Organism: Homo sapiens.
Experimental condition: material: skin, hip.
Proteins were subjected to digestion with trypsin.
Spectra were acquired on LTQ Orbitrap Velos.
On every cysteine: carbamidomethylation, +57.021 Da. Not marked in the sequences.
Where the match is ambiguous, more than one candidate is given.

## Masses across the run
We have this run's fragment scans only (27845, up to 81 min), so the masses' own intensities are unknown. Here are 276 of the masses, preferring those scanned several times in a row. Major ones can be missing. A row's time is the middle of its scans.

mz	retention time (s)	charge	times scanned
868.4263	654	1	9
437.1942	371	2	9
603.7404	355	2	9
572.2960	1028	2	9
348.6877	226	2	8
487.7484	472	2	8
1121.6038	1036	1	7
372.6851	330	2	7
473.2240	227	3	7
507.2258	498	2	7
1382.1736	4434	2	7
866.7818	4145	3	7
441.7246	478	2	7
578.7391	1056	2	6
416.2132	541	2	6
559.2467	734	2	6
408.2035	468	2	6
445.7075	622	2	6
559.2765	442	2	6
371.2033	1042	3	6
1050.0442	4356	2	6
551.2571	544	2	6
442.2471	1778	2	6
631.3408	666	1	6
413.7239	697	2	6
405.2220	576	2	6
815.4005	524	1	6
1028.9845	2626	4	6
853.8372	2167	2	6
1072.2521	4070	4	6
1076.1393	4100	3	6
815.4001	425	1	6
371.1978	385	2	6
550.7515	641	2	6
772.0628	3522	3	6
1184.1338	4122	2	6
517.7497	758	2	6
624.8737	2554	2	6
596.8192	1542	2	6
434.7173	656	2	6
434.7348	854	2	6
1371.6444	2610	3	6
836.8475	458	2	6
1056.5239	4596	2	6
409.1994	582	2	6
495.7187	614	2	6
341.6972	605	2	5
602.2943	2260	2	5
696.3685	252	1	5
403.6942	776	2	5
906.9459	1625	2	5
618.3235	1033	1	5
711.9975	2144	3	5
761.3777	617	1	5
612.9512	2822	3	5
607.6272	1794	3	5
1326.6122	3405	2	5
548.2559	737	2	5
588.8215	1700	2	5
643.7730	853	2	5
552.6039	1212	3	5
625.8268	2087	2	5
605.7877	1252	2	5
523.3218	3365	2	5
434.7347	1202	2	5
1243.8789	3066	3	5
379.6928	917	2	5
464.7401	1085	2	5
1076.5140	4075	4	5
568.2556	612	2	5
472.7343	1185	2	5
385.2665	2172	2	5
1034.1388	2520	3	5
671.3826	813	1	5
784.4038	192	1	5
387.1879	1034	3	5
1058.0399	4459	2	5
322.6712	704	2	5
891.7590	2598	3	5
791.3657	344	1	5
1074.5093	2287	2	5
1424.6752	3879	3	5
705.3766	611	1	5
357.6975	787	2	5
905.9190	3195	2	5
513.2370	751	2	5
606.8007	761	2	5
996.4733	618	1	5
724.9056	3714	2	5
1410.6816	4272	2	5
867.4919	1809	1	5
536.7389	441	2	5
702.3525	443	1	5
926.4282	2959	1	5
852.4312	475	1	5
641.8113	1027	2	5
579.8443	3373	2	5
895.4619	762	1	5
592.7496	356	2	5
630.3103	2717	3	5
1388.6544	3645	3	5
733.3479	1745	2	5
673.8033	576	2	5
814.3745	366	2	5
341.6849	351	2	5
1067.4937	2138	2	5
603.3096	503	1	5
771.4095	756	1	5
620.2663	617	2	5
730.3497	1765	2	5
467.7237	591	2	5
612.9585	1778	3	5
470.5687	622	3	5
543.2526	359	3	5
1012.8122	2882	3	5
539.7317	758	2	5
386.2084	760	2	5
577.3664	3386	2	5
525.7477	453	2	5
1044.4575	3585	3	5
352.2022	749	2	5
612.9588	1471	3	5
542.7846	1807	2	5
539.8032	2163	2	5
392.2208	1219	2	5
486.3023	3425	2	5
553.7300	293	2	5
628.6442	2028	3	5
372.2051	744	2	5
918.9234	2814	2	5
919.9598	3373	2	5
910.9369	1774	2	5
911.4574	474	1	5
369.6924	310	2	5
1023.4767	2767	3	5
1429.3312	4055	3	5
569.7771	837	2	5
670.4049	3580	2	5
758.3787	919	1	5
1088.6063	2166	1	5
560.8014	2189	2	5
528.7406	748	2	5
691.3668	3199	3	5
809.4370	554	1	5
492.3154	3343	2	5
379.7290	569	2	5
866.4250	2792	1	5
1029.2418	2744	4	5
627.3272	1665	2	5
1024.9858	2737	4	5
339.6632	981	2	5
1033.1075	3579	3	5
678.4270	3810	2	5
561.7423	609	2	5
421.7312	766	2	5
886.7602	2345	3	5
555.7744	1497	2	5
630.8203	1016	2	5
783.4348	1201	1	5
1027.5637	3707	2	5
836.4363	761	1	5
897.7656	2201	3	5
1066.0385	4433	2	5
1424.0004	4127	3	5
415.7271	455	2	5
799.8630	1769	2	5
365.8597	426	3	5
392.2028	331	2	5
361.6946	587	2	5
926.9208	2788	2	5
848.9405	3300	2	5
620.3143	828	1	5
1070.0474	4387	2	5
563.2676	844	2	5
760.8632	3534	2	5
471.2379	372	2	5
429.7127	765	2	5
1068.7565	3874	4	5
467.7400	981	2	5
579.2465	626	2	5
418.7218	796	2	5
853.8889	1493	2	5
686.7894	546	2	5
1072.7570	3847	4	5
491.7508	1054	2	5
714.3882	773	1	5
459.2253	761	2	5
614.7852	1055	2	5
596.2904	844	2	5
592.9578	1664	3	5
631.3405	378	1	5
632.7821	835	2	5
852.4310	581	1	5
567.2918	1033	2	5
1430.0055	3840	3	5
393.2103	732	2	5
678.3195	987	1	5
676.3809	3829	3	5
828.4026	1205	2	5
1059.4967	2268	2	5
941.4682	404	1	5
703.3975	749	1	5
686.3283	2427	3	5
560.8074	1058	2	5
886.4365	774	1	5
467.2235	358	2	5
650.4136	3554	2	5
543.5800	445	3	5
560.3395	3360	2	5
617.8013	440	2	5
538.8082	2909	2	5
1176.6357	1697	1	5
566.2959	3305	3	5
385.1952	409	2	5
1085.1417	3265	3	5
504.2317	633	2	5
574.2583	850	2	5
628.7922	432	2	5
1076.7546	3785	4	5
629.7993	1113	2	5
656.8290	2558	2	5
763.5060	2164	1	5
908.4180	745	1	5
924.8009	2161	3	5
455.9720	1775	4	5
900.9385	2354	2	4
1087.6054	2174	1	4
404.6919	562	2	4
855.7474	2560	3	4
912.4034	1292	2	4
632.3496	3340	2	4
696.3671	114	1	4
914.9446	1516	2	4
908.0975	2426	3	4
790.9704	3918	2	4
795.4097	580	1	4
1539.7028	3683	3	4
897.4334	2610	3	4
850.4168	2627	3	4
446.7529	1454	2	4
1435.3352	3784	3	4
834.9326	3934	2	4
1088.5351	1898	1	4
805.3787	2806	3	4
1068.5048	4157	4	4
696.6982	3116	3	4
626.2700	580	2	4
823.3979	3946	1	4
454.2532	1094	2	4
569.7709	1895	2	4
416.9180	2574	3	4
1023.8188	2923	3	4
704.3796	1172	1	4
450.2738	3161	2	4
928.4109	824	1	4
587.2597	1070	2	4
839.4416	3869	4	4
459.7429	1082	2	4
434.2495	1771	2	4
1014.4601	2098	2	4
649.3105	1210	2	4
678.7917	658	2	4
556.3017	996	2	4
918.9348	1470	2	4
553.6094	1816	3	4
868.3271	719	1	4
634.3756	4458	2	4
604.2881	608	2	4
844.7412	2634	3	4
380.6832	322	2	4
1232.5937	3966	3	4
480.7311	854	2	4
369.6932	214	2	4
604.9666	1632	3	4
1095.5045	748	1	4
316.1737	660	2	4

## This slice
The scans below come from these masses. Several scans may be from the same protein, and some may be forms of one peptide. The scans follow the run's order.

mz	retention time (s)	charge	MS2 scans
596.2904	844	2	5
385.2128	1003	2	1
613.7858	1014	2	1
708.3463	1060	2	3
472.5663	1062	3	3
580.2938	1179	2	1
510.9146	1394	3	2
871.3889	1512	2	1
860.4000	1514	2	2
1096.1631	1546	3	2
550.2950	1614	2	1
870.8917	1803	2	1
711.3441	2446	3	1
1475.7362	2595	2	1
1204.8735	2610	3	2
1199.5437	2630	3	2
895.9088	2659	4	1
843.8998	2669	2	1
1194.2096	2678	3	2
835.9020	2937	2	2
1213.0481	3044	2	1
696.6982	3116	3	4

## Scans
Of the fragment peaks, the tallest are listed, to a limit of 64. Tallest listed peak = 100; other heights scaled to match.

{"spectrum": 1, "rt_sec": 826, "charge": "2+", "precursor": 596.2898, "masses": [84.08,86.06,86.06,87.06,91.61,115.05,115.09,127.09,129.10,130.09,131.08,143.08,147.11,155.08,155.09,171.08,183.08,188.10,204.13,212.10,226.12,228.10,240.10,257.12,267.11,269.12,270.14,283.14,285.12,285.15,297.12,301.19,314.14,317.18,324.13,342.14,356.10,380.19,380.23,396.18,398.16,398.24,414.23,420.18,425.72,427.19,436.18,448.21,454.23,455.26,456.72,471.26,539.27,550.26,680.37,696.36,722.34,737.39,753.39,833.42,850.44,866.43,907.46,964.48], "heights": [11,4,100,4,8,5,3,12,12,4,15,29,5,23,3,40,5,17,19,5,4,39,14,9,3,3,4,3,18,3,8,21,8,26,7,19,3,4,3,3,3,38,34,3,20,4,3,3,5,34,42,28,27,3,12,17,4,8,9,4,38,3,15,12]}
Best match: GGP[Oxidation]GGP[Oxidation]GPQGPPGK, probability 55%; alternatively GGP[Oxidation]GGPGPQGPP[Oxidation]GK, probability 10%; alternatively GGP[Oxidation]GGPGP[Oxidation]QGPPGK, probability 10%; alternatively other, probability 25%
Localization is not certain.
Source protein: Collagen alpha-1(III) chain (COL3A1, P02461), if the peptide is right
Marked peaks for the first candidate: 84.08 Imm-K-NH3; 87.06 a2+; 115.05 b2+; 129.10 y1-H2O+; 130.09 y1-NH3+; 147.11 y1+; 204.13 y2+; 228.10 b3+; 257.12 a4+; 267.11 b4-H2O+; 283.14 internal-GPQ; 285.12 b4+; 301.19 y3+; 314.14 a5+; 324.13 b5-H2O+; 342.14 b5+; 380.19 internal-PQGP; 380.23 y4-H2O+; 398.16 internal-P[Oxidation]GGP[Oxidation]G; 398.24 y4+; 425.72 y9++; 454.23 y10++; 455.26 y5+; 539.27 y12++; 550.26 internal-P[Oxidation]GPQGP; 680.37 y7+; 737.39 y8+; 833.42 y9-NH3+; 850.44 y9+; 907.46 y10+; 964.48 y11+

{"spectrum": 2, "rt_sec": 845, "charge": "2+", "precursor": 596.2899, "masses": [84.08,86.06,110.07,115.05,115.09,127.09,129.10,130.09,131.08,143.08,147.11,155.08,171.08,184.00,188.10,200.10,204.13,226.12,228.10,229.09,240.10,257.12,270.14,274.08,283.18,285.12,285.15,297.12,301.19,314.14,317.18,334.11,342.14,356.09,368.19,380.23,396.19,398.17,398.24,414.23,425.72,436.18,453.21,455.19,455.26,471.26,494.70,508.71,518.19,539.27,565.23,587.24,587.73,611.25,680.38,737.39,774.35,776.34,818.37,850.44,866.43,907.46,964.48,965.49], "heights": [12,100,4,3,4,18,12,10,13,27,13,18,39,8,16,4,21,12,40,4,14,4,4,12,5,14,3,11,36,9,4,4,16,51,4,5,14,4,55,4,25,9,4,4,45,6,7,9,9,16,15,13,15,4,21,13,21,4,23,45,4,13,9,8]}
Best match: GGP[Oxidation]GGP[Oxidation]GPQGPPGK, probability 90%
Source protein: Collagen alpha-1(III) chain (COL3A1, P02461)
Marked peaks: 84.08 Imm-K-NH3; 115.05 b2+; 127.09 internal-GP-CO; 129.10 y1-H2O+; 130.09 y1-NH3+; 143.08 internal-GP[Oxidation]-CO; 147.11 y1+; 155.08 internal-GP; 171.08 internal-GP[Oxidation]; 200.10 a3+; 204.13 y2+; 226.12 internal-PQ; 228.10 b3+; 257.12 a4+; 283.18 y3-H2O+; 285.12 b4+; 301.19 y3+; 314.14 a5+; 342.14 b5+; 380.23 y4-H2O+; 396.19 internal-P[Oxidation]GPQ; 398.17 internal-P[Oxidation]GGP[Oxidation]G; 398.24 y4+; 425.72 y9++; 453.21 internal-P[Oxidation]GPQG; 455.26 y5+; 539.27 y12++; 680.38 y7+; 737.39 y8+; 776.34 b10-H2O+; 850.44 y9+; 907.46 y10+; 964.48 y11+

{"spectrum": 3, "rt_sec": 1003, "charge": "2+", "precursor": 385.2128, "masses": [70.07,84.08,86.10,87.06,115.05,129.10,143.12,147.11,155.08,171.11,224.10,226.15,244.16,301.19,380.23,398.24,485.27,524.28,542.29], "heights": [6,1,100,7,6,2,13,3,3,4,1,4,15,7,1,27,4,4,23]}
Best match: GGLGSPGPK, probability 99%
Source protein: Collagen alpha-1(III) chain (COL3A1, P02461)
Marked peaks: 70.07 Imm-P; 84.08 Imm-K-NH3; 86.10 Imm-L/I; 87.06 a2+; 115.05 b2+; 129.10 y1-H2O+; 143.12 internal-GL-CO; 147.11 y1+; 155.08 internal-PG; 171.11 internal-GL; 226.15 y2-H2O+; 244.16 y2+; 301.19 y3+; 380.23 y4-H2O+; 398.24 y4+; 485.27 y5+; 524.28 y6-H2O+; 542.29 y6+

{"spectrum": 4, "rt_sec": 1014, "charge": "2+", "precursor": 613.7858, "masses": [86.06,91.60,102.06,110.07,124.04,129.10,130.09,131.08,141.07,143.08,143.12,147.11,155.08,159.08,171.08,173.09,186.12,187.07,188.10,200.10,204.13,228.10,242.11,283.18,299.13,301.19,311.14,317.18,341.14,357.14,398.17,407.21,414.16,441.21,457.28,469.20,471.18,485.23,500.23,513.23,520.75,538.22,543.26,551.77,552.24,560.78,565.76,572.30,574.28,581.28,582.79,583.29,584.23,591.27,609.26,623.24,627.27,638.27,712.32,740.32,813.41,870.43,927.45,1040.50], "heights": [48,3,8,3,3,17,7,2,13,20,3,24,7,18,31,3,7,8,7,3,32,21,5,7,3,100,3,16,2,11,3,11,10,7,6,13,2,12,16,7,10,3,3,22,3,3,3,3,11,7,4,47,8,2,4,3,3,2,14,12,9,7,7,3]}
Best match: GEP[Oxidation]GGP[Oxidation]GADGVPGK, probability 75%; alternatively other, probability 25%
Source protein: Collagen alpha-1(III) chain (COL3A1, P02461), if the peptide is right
Marked peaks: 102.06 Imm-E; 129.10 y1-H2O+; 130.09 y1-NH3+; 147.11 y1+; 159.08 a2+; 186.12 y2-H2O+; 187.07 b2+; 204.13 y2+; 228.10 internal-P[Oxidation]GG; 242.11 internal-P[Oxidation]GA; 283.18 y3-H2O+; 299.13 internal-GP[Oxidation]GA; 301.19 y3+; 341.14 internal-P[Oxidation]GGP[Oxidation]; 357.14 b4+; 398.17 internal-P[Oxidation]GGP[Oxidation]G; 407.21 y9++; 414.16 b5+; 457.28 y5+; 469.20 internal-P[Oxidation]GGP[Oxidation]GA; 513.23 internal-P[Oxidation]GADGV; 520.75 y12++; 572.30 y6+; 584.23 b7+; 813.41 y9+; 870.43 y10+; 927.45 y11+; 1040.50 y12+

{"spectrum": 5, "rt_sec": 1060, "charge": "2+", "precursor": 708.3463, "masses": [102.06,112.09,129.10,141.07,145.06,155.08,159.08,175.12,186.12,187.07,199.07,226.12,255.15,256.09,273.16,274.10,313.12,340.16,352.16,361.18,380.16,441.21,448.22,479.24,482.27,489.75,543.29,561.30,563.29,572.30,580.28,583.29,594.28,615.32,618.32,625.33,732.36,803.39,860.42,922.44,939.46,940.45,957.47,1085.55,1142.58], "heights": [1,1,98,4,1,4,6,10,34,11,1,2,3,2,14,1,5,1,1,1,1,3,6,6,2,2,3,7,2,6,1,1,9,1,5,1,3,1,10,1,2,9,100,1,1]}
Best match: GESGKPGANGLSGER, probability 99%
Source protein: Collagen alpha-1(III) chain (COL3A1, P02461)
Marked peaks: 102.06 Imm-E; 112.09 Imm-R-NH3; 145.06 internal-SG; 155.08 internal-PG; 159.08 a2+; 175.12 y1+; 186.12 internal-GK; 187.07 b2+; 226.12 internal-PGA; 255.15 internal-SGK-H2O; 256.09 b3-H2O+; 273.16 internal-SGK; 274.10 b3+; 313.12 b4-H2O+; 340.16 internal-PGAN; 361.18 y3+; 441.21 b5-H2O+; 448.22 y4+; 479.24 y10++; 543.29 y11++; 561.30 y5+; 563.29 y12-NH3++; 615.32 y13++; 618.32 y6+; 732.36 y7+; 803.39 y8+; 860.42 y9+; 939.46 y10-H2O+; 940.45 y10-NH3+; 957.47 y10+; 1142.58 y12+

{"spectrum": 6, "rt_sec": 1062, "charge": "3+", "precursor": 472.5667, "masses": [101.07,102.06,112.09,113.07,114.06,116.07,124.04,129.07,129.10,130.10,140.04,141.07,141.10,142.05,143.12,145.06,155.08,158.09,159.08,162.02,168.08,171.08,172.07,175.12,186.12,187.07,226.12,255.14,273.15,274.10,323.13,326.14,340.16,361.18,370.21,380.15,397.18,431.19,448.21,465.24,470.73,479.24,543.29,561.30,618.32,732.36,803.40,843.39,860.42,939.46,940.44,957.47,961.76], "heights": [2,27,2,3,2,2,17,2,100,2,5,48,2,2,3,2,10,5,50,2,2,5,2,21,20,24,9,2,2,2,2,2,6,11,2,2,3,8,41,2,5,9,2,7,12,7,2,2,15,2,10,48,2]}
The same neutral mass as scan 5, at another charge and at about the same time. Shared peaks include scan 5's y5+, y6+, y7+, y8+, y9+, y10+, y10++ and y11++.
Best match: GESGKPGANGLSGER, probability 99%
Source protein: Collagen alpha-1(III) chain (COL3A1, P02461)
Marked peaks: 101.07 internal-GA-CO; 102.06 Imm-E; 112.09 Imm-R-NH3; 129.07 internal-GA; 145.06 internal-SG; 155.08 internal-PG; 158.09 y1-NH3+; 159.08 a2+; 172.07 internal-NG; 175.12 y1+; 186.12 internal-GK; 187.07 b2+; 226.12 internal-PGA; 255.14 internal-SGK-H2O; 273.15 internal-SGK; 274.10 b3+; 340.16 internal-PGAN; 361.18 y3+; 370.21 internal-SGKP; 397.18 internal-PGANG; 431.19 y4-NH3+; 448.21 y4+; 470.73 y10-NH3++; 479.24 y10++; 543.29 y11++; 561.30 y5+; 618.32 y6+; 732.36 y7+; 803.40 y8+; 843.39 y9-NH3+; 860.42 y9+; 939.46 y10-H2O+; 940.44 y10-NH3+; 957.47 y10+

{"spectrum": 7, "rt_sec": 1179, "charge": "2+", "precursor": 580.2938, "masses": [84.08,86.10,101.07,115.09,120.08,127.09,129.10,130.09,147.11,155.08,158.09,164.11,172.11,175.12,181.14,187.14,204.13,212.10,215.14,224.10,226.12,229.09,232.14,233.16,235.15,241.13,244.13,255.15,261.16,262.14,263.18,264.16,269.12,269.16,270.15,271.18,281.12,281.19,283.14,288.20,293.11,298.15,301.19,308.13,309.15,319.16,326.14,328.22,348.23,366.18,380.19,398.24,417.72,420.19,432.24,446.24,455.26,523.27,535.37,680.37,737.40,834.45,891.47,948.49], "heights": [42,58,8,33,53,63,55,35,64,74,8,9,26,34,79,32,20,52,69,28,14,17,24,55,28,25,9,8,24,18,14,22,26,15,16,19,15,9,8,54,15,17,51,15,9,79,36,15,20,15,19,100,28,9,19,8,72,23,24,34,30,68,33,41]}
Compared with scan 2, the neutral mass is about 31.99 Da lighter. The peaks in common include that scan's y1+, y2+, y3+, y4+, y5+, y7+ and y8+. Shifted by that mass, divided by the ion's charge: that scan's y12++ to 523.27.
Best match: GGPGGPGPQGPPGK, probability 99%
Source protein: Collagen alpha-1(III) chain (COL3A1, P02461)
Marked peaks: 84.08 Imm-K-NH3; 101.07 Imm-Q; 129.10 y1-H2O+; 130.09 y1-NH3+; 147.11 y1+; 204.13 y2+; 212.10 b3+; 241.13 a4+; 269.12 b4+; 283.14 internal-GPQ; 298.15 a5+; 301.19 y3+; 308.13 b5-H2O+; 309.15 internal-PGGP; 326.14 b5+; 366.18 internal-PGGPG; 380.19 internal-PGPQ; 398.24 y4+; 417.72 y9++; 446.24 y10++; 455.26 y5+; 523.27 y12++; 680.37 y7+; 737.40 y8+; 834.45 y9+; 891.47 y10+; 948.49 y11+

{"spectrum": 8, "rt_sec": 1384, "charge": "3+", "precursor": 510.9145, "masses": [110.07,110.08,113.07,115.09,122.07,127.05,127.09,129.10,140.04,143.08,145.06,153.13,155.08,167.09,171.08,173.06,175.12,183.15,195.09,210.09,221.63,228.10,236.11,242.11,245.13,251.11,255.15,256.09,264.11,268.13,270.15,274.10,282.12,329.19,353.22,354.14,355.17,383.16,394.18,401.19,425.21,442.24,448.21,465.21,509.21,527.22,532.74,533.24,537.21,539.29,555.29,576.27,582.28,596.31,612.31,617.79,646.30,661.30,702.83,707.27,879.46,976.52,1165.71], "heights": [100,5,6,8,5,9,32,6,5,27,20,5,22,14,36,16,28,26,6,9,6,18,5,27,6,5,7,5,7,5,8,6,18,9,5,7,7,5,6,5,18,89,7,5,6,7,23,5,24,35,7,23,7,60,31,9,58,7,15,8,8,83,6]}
Best match: DGTSGHP[Oxidation]GPIGPP[Oxidation]GPR, probability 70%; alternatively other, probability 30%
Source protein: Collagen alpha-1(III) chain (COL3A1, P02461), if the peptide is right
Marked peaks: 110.07 Imm-H; 127.09 internal-GP-CO; 143.08 internal-P[Oxidation]G-CO; 145.06 a2+; 155.08 internal-GP; 167.09 internal-GH-CO; 171.08 internal-P[Oxidation]G; 173.06 b2+; 175.12 y1+; 195.09 internal-GH; 221.63 y4++; 251.11 internal-HP[Oxidation]; 255.15 y2-NH3+; 256.09 b3-H2O+; 264.11 internal-SGH-H2O; 268.13 internal-P[Oxidation]GP; 270.15 y5++; 274.10 b3+; 282.12 internal-SGH; 329.19 y3+; 354.14 b8-H2O++; 425.21 y4-NH3+; 442.24 y4+; 537.21 b6-H2O+; 539.29 y5+; 596.31 y6+; 707.27 b8-H2O+; 976.52 y10+

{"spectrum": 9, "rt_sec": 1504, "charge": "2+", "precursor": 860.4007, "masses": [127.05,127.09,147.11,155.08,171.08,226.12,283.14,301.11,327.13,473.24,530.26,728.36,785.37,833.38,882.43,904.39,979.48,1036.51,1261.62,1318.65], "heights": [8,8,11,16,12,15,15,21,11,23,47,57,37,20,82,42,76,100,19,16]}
Best match: NGETGPQGPPGPTGPGGDK, probability 99%
Source protein: Collagen alpha-1(III) chain (COL3A1, P02461)
Marked peaks: 127.09 internal-GP-CO; 147.11 y1+; 155.08 internal-GP; 226.12 internal-PQ; 283.14 internal-GPQ; 301.11 b3+; 327.13 internal-PGGD; 473.24 y5+; 530.26 y6+; 728.36 y8+; 785.37 y9+; 882.43 y10+; 979.48 y11+; 1036.51 y12+; 1261.62 y14+; 1318.65 y15+

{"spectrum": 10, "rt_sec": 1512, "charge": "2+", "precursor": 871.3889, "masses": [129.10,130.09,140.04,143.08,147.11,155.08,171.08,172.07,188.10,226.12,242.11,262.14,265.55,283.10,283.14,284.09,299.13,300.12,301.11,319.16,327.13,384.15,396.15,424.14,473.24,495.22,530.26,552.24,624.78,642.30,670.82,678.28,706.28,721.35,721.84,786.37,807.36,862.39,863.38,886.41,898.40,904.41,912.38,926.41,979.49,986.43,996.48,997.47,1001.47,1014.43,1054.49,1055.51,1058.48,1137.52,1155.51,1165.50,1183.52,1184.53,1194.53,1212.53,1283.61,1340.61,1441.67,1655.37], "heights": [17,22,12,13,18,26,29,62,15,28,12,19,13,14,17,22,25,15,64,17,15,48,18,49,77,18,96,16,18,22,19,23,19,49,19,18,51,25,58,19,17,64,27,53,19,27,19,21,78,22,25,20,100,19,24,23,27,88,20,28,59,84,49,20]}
Best match: no reliable match

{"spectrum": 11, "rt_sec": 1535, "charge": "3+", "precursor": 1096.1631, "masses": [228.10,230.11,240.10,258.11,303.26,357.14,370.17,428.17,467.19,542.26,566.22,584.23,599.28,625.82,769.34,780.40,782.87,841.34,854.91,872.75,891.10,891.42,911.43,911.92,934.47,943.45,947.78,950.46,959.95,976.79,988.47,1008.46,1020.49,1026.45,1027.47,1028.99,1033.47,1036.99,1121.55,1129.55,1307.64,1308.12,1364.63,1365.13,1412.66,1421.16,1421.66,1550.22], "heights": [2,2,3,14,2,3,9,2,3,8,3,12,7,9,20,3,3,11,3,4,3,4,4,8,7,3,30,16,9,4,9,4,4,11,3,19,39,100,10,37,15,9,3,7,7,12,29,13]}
Best match: GM[Oxidation]PGSP[Oxidation]GGPGSDGKPGPP[Oxidation]GSQGESGRP[Oxidation]GPP[Oxidation]GPSGPR, probability 20%; alternatively GMP[Oxidation]GSP[Oxidation]GGPGSDGKPGPP[Oxidation]GSQGESGRP[Oxidation]GP[Oxidation]PGPSGPR, probability 10%; alternatively other, probability 70%
Localization is not certain.
Source protein: Collagen alpha-1(III) chain (COL3A1, P02461), if the peptide is right
Marked peaks for the first candidate: 228.10 internal-P[Oxidation]GG; 240.10 internal-GSP[Oxidation]-H2O; 258.11 internal-GSP[Oxidation]; 357.14 internal-PGSD; 428.17 b5-H2O+; 542.26 internal-PGSDGK; 625.82 y13++; 780.40 y8+; 782.87 y16++; 854.91 y18++; 911.43 y19++; 950.46 y10+; 959.95 y20++; 988.47 y21++; 1036.99 y22++; 1129.55 y24++; 1307.64 y28++; 1364.63 y30++; 1365.13 y30++ M+1; 1412.66 y31-NH3++; 1421.16 y31++; 1421.66 y31++ M+1

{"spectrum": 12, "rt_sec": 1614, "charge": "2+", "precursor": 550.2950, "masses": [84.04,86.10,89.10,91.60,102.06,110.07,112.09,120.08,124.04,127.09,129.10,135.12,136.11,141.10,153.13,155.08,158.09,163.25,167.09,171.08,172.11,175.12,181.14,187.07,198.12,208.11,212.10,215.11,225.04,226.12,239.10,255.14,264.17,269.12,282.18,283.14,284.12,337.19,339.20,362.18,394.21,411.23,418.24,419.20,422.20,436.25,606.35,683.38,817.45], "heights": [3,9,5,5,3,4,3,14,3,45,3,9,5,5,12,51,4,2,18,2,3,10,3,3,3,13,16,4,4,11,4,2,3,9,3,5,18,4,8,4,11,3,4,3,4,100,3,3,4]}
Best match: GPAGPNGIPGEK[Label:13C(6)], probability 99%
Source protein: Collagen alpha-1(III) chain (COL3A1, P02461)
Marked peaks: 84.04 Imm-E-H2O; 86.10 Imm-L/I; 102.06 Imm-E; 127.09 a2+; 135.12 y1-H2O+; 136.11 y1-NH3+; 153.13 y1+; 155.08 b2+; 187.07 internal-GE; 198.12 a3+; 208.11 b3-H2O+; 212.10 internal-PN; 226.12 b3+; 255.14 a4+; 264.17 y2-H2O+; 269.12 internal-GPN; 282.18 y2+; 283.14 b4+; 284.12 internal-PGE; 339.20 y3+; 362.18 b5-H2O+; 418.24 y4-H2O+; 436.25 y4+; 606.35 y6+; 817.45 y8+

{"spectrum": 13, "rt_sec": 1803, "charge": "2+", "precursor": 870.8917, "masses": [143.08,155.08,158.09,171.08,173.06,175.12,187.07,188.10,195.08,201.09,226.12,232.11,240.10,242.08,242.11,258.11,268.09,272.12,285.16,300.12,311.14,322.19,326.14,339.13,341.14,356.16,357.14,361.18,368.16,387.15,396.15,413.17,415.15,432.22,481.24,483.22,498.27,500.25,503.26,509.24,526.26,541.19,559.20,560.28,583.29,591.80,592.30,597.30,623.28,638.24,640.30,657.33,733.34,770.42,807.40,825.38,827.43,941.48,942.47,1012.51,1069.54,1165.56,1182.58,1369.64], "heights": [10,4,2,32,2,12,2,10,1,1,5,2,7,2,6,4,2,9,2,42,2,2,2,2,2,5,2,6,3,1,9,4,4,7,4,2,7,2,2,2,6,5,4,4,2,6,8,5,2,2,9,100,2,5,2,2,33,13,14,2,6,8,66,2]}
Best match: unidentified

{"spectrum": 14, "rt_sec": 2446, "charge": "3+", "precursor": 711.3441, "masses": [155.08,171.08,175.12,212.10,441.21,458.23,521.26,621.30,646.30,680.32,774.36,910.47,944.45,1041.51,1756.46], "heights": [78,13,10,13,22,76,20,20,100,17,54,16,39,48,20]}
Best match: GAAGPP[Oxidation]GPP[Oxidation]GAAGTPGLQGMPGER, probability 30%; alternatively other, probability 70%
Source protein: Collagen alpha-1(III) chain (COL3A1, P02461), if the peptide is right
Marked peaks: 155.08 internal-GP; 171.08 internal-P[Oxidation]G; 175.12 y1+; 441.21 y4-NH3+; 458.23 y4+; 521.26 y10++; 621.30 b8+; 646.30 y6+; 774.36 y7+; 944.45 y9+; 1041.51 y10+

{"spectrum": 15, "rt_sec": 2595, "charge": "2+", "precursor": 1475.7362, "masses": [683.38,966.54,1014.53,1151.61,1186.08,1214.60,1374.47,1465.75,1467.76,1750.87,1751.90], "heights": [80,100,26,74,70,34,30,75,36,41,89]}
Best match: GPTGPIGPP[Oxidation]GPAGQP[Oxidation]GDKGEGGAP[Oxidation]GLP[Oxidation]GIAGPR, probability 30%; alternatively other, probability 70%
Source protein: Collagen alpha-1(III) chain (COL3A1, P02461), if the peptide is right
Marked peaks: 683.38 y7+; 966.54 y10+; 1151.61 y13+; 1186.08 y26++; 1214.60 y27++; 1750.87 y19+

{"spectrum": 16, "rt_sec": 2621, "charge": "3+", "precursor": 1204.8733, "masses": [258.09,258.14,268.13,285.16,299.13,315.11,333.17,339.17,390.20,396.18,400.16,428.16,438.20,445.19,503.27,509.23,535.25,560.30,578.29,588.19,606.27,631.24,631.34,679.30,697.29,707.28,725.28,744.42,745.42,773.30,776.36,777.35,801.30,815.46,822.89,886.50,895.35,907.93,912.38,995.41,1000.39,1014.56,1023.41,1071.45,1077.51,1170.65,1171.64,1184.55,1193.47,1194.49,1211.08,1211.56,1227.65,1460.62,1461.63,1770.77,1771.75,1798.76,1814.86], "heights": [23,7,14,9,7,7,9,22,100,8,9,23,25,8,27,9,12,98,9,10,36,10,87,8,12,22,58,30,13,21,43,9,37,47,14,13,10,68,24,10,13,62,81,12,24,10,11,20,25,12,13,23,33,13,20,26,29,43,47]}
Best match: GSEGSP[Oxidation]GHP[Oxidation]GQP[Oxidation]GP[Oxidation]PGPP[Oxidation]GAP[Oxidation]GPCCGGVGAAAIAGIGGEK, probability 15%; alternatively GSEGSP[Oxidation]GHP[Oxidation]GQP[Oxidation]GPP[Oxidation]GP[Oxidation]PGAP[Oxidation]GPCCGGVGAAAIAGIGGEK, probability 15%; alternatively other, probability 70%
Localization is not certain.
Source protein: Collagen alpha-1(III) chain (COL3A1, P02461), if the peptide is right
Marked peaks for the first candidate: 258.09 internal-PC; 258.14 y2-H2O+; 268.13 internal-GP[Oxidation]P; 285.16 internal-GVGA; 299.13 internal-P[Oxidation]GQ; 315.11 internal-GPC; 333.17 y3+; 339.17 internal-PP[Oxidation]GA; 390.20 y4+; 428.16 internal-P[Oxidation]GPC; 438.20 internal-P[Oxidation]GP[Oxidation]PG; 503.27 y5+; 509.23 internal-PP[Oxidation]GAP[Oxidation]G; 535.25 internal-P[Oxidation]GP[Oxidation]PGP; 560.30 y6+; 588.19 internal-P[Oxidation]GPCC; 631.34 y7+; 697.29 a8+; 707.28 b8-H2O+; 725.28 b8+; 744.42 y8+; 815.46 y9+; 822.89 y18++; 886.50 y10+; 895.35 b10+; 907.93 y20++; 995.41 a11+; 1014.56 y12+; 1023.41 b11+; 1170.65 y14+; 1193.47 b13+; 1227.65 y15+; 1460.62 b16+; 1461.63 b16+ M+1; 1770.77 a20+; 1798.76 b20+; 1814.86 y20+

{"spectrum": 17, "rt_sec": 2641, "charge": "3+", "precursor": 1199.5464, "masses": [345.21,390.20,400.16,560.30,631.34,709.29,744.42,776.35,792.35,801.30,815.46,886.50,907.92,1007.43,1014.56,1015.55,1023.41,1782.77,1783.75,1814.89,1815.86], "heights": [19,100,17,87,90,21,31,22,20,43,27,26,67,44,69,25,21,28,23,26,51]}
Best match: GSEGSPGHP[Oxidation]GQP[Oxidation]GPP[Oxidation]GPP[Oxidation]GAP[Oxidation]GPCCGGVGAAAIAGIGGEK, probability 25%; alternatively other, probability 75%
Source protein: Collagen alpha-1(III) chain (COL3A1, P02461), if the peptide is right
Marked peaks: 390.20 y4+; 560.30 y6+; 631.34 y7+; 709.29 b8+; 744.42 y8+; 815.46 y9+; 886.50 y10+; 907.92 y20++; 1007.43 b11+; 1014.56 y12+; 1782.77 b20+; 1814.89 y20+

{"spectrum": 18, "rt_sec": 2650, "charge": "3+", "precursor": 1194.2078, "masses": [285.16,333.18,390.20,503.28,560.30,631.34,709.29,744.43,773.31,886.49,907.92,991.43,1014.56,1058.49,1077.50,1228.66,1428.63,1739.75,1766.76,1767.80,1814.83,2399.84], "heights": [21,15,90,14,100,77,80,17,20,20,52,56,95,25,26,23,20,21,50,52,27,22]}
Best match: GSEGSPGHPGQP[Oxidation]GPP[Oxidation]GP[Oxidation]PGAP[Oxidation]GPCCGGVGAAAIAGIGGEK, probability 15%; alternatively GSEGSPGHPGQP[Oxidation]GP[Oxidation]PGPP[Oxidation]GAP[Oxidation]GPCCGGVGAAAIAGIGGEK, probability 15%; alternatively other, probability 70%
Localization is not certain.
Source protein: Collagen alpha-1(III) chain (COL3A1, P02461), if the peptide is right
Marked peaks for the first candidate: 285.16 internal-GVGA; 333.18 y3+; 390.20 y4+; 503.28 y5+; 560.30 y6+; 631.34 y7+; 709.29 b8+; 744.43 y8+; 886.49 y10+; 907.92 y20++; 991.43 b11+; 1014.56 y12+; 1428.63 b16+; 1766.76 b20+; 1814.83 y20+

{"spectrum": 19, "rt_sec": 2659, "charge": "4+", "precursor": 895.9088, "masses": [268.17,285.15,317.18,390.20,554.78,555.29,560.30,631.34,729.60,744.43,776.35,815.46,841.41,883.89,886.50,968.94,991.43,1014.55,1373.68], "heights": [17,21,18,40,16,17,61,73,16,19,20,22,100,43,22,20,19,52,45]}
Best match: GSEGSPGHPGQP[Oxidation]GPP[Oxidation]GPP[Oxidation]GAP[Oxidation]GPCCGGVGAAAIAGIGGEK, probability 30%; alternatively other, probability 70%
Source protein: Collagen alpha-1(III) chain (COL3A1, P02461), if the peptide is right
Marked peaks: 285.15 internal-GVGA; 390.20 y4+; 560.30 y6+; 631.34 y7+; 744.43 y8+; 815.46 y9+; 883.89 b20++; 886.50 y10+; 968.94 b22++; 991.43 b11+; 1014.55 y12+

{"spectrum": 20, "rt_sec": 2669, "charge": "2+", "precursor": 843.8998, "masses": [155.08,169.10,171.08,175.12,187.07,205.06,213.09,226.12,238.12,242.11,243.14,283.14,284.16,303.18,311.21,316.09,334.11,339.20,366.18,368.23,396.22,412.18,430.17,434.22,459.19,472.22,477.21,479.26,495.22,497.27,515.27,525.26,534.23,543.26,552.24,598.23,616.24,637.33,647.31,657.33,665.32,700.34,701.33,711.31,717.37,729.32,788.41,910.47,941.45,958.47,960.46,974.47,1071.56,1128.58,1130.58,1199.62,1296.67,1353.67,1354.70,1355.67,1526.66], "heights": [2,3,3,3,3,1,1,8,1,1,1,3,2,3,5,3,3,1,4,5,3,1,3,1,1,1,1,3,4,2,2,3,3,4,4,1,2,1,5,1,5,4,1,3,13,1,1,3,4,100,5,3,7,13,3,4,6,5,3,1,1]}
Best match: GEM[Oxidation]GPAGIP[Oxidation]GAP[Oxidation]GLMGAR, probability 70%; alternatively other, probability 30%
Source protein: Collagen alpha-1(III) chain (COL3A1, P02461), if the peptide is right
Marked peaks: 155.08 internal-GP; 169.10 internal-PA; 171.08 internal-P[Oxidation]G; 175.12 y1+; 187.07 b2+; 205.06 internal-M[Oxidation]G; 226.12 internal-GPA; 242.11 internal-P[Oxidation]GA; 283.14 internal-GPAG; 284.16 internal-GIP[Oxidation]; 303.18 y3+; 316.09 b3-H2O+; 334.11 b3+; 339.20 internal-PAGI; 412.18 internal-P[Oxidation]GAP[Oxidation]G; 434.22 y4+; 472.22 internal-P[Oxidation]GLMG; 495.22 b6-CH4SO+; 543.26 internal-P[Oxidation]GLMGA; 552.24 b7-CH4SO+; 598.23 b7-H2O+; 616.24 b7+; 665.32 b8-CH4SO+; 700.34 y7-NH3+; 701.33 a8+; 711.31 b8-H2O+; 717.37 y7+; 729.32 b8+; 788.41 y8+; 941.45 y10-NH3+; 958.47 y10+; 1071.56 y11+; 1128.58 y12+; 1199.62 y13+; 1296.67 y14+; 1353.67 y15+

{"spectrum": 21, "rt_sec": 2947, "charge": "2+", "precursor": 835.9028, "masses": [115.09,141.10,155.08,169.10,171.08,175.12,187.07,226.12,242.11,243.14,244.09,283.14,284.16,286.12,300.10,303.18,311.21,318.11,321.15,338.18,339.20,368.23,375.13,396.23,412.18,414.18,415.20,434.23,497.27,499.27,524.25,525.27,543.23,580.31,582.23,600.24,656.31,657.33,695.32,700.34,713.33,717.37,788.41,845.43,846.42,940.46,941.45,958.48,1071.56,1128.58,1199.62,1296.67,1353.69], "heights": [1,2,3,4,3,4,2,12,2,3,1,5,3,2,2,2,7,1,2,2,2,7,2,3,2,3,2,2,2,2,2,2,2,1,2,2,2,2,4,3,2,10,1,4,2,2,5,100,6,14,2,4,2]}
Best match: GEMGPAGIP[Oxidation]GAP[Oxidation]GLMGAR, probability 70%; alternatively other, probability 30%
Source protein: Collagen alpha-1(III) chain (COL3A1, P02461), if the peptide is right
Marked peaks: 141.10 internal-PA-CO; 155.08 internal-GP; 169.10 internal-PA; 171.08 internal-P[Oxidation]G; 175.12 y1+; 187.07 b2+; 226.12 internal-GPA; 242.11 internal-P[Oxidation]GA; 283.14 internal-GPAG; 284.16 internal-GIP[Oxidation]; 286.12 internal-MGP; 300.10 b3-H2O+; 303.18 y3+; 318.11 b3+; 339.20 internal-PAGI; 375.13 b4+; 412.18 internal-P[Oxidation]GAP[Oxidation]G; 415.20 internal-P[Oxidation]GLM; 525.27 internal-P[Oxidation]GAP[Oxidation]GL; 543.23 b6+; 582.23 b7-H2O+; 600.24 b7+; 695.32 b8-H2O+; 700.34 y7-NH3+; 713.33 b8+; 717.37 y7+; 788.41 y8+; 845.43 y9+; 941.45 y10-NH3+; 958.48 y10+; 1071.56 y11+; 1128.58 y12+; 1199.62 y13+; 1296.67 y14+; 1353.69 y15+

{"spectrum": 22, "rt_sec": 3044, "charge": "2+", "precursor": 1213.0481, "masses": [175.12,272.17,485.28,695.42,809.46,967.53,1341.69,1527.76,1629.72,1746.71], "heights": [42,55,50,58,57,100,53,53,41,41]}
Best match: VFCNM[Oxidation]ETGETCISANPLNVPR, probability 90%
Source protein: Collagen alpha-1(III) chain (COL3A1, P02461)
Marked peaks: 175.12 y1+; 272.17 y2+; 485.28 y4+; 695.42 y6+; 809.46 y7+; 967.53 y9+; 1341.69 y12+; 1527.76 y14+

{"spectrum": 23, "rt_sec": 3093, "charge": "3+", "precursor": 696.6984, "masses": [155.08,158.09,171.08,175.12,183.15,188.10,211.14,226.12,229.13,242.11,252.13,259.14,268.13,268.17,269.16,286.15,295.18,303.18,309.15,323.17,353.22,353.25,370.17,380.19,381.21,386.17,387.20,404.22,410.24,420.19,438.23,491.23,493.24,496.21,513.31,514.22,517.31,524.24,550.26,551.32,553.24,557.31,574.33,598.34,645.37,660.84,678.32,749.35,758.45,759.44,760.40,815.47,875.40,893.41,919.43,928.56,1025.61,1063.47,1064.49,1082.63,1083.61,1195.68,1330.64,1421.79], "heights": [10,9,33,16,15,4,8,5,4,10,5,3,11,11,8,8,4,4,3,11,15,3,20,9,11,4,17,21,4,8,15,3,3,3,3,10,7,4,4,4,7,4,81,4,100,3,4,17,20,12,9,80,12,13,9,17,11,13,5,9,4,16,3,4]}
Best match: GSP[Oxidation]GAQGPPGAP[Oxidation]GPLGIAGITGAR, probability 60%; alternatively other, probability 40%
Source protein: Collagen alpha-1(III) chain (COL3A1, P02461), if the peptide is right
Marked peaks: 155.08 internal-GP; 158.09 y1-NH3+; 171.08 internal-P[Oxidation]G; 175.12 y1+; 183.15 internal-PL-CO; 211.14 internal-PL; 226.12 internal-PGA; 229.13 y2-NH3+; 242.11 internal-P[Oxidation]GA; 252.13 internal-GPP; 268.13 internal-P[Oxidation]GP; 268.17 internal-GPL; 286.15 y3-NH3+; 303.18 y3+; 309.15 internal-GPPG; 323.17 internal-PPGA; 370.17 internal-P[Oxidation]GAQ; 380.19 internal-QGPP; 381.21 internal-P[Oxidation]GPL; 386.17 b5+; 387.20 y4-NH3+; 404.22 y4+; 438.23 internal-P[Oxidation]GPLG; 493.24 internal-PPGAP[Oxidation]G; 496.21 b6-H2O+; 513.31 y11++; 514.22 b6+; 517.31 y5+; 524.24 internal-P[Oxidation]GAQGP; 551.32 internal-P[Oxidation]GPLGI; 553.24 b7-H2O+; 557.31 y6-NH3+; 574.33 y6+; 598.34 y13++; 645.37 y7+; 758.45 y8+; 815.47 y9+; 875.40 b11-H2O+; 893.41 b11+; 928.56 y10+; 1025.61 y11+; 1063.47 b13+; 1082.63 y12+; 1195.68 y13+; 1330.64 b16+

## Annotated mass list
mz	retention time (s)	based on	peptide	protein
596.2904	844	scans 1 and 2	GGP[Oxidation]GGP[Oxidation]GPQGPPGK	COL3A1
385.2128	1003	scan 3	GGLGSPGPK	COL3A1
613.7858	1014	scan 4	GEP[Oxidation]GGP[Oxidation]GADGVPGK (uncertain)	COL3A1, if the peptide is right
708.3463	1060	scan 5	GESGKPGANGLSGER	COL3A1
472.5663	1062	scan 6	GESGKPGANGLSGER	COL3A1
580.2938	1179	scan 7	GGPGGPGPQGPPGK	COL3A1
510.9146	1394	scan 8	DGTSGHP[Oxidation]GPIGPP[Oxidation]GPR (uncertain)	COL3A1, if the peptide is right
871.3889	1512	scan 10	not assigned	-
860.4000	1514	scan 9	NGETGPQGPPGPTGPGGDK	COL3A1
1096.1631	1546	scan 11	GM[Oxidation]PGSP[Oxidation]GGPGSDGKPGPP[Oxidation]GSQGESGRP[Oxidation]GPP[Oxidation]GPSGPR (only a guess)	COL3A1, if the peptide is right
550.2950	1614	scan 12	GPAGPNGIPGEK[Label:13C(6)]	COL3A1
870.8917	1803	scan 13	not assigned	-
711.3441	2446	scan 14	GAAGPP[Oxidation]GPP[Oxidation]GAAGTPGLQGMPGER (only a guess)	COL3A1, if the peptide is right
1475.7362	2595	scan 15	GPTGPIGPP[Oxidation]GPAGQP[Oxidation]GDKGEGGAP[Oxidation]GLP[Oxidation]GIAGPR (only a guess)	COL3A1, if the peptide is right
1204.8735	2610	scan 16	GSEGSP[Oxidation]GHP[Oxidation]GQP[Oxidation]GP[Oxidation]PGPP[Oxidation]GAP[Oxidation]GPCCGGVGAAAIAGIGGEK (only a guess)	COL3A1, if the peptide is right
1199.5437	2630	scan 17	GSEGSPGHP[Oxidation]GQP[Oxidation]GPP[Oxidation]GPP[Oxidation]GAP[Oxidation]GPCCGGVGAAAIAGIGGEK (only a guess)	COL3A1, if the peptide is right
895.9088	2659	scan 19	GSEGSPGHPGQP[Oxidation]GPP[Oxidation]GPP[Oxidation]GAP[Oxidation]GPCCGGVGAAAIAGIGGEK (only a guess)	COL3A1, if the peptide is right
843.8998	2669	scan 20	GEM[Oxidation]GPAGIP[Oxidation]GAP[Oxidation]GLMGAR (uncertain)	COL3A1, if the peptide is right
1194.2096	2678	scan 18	GSEGSPGHPGQP[Oxidation]GPP[Oxidation]GP[Oxidation]PGAP[Oxidation]GPCCGGVGAAAIAGIGGEK (only a guess)	COL3A1, if the peptide is right
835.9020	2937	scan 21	GEMGPAGIP[Oxidation]GAP[Oxidation]GLMGAR (uncertain)	COL3A1, if the peptide is right
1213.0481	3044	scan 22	VFCNM[Oxidation]ETGETCISANPLNVPR	COL3A1
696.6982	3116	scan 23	GSP[Oxidation]GAQGPPGAP[Oxidation]GPLGIAGITGAR (uncertain)	COL3A1, if the peptide is right

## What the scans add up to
- Scans 2, 3, 5, 6, 7, 9, 12 and 22: 6 peptides of Collagen alpha-1(III) chain (COL3A1, P02461). These scans cover residues 492-503, 597-629, 732-740, 978-992 and 1292-1312 of its 1466 residues. Scans 1, 4, 8, 11, 14, 15, 16, 17, 18, 19, 20, 21 and 23 may belong here too.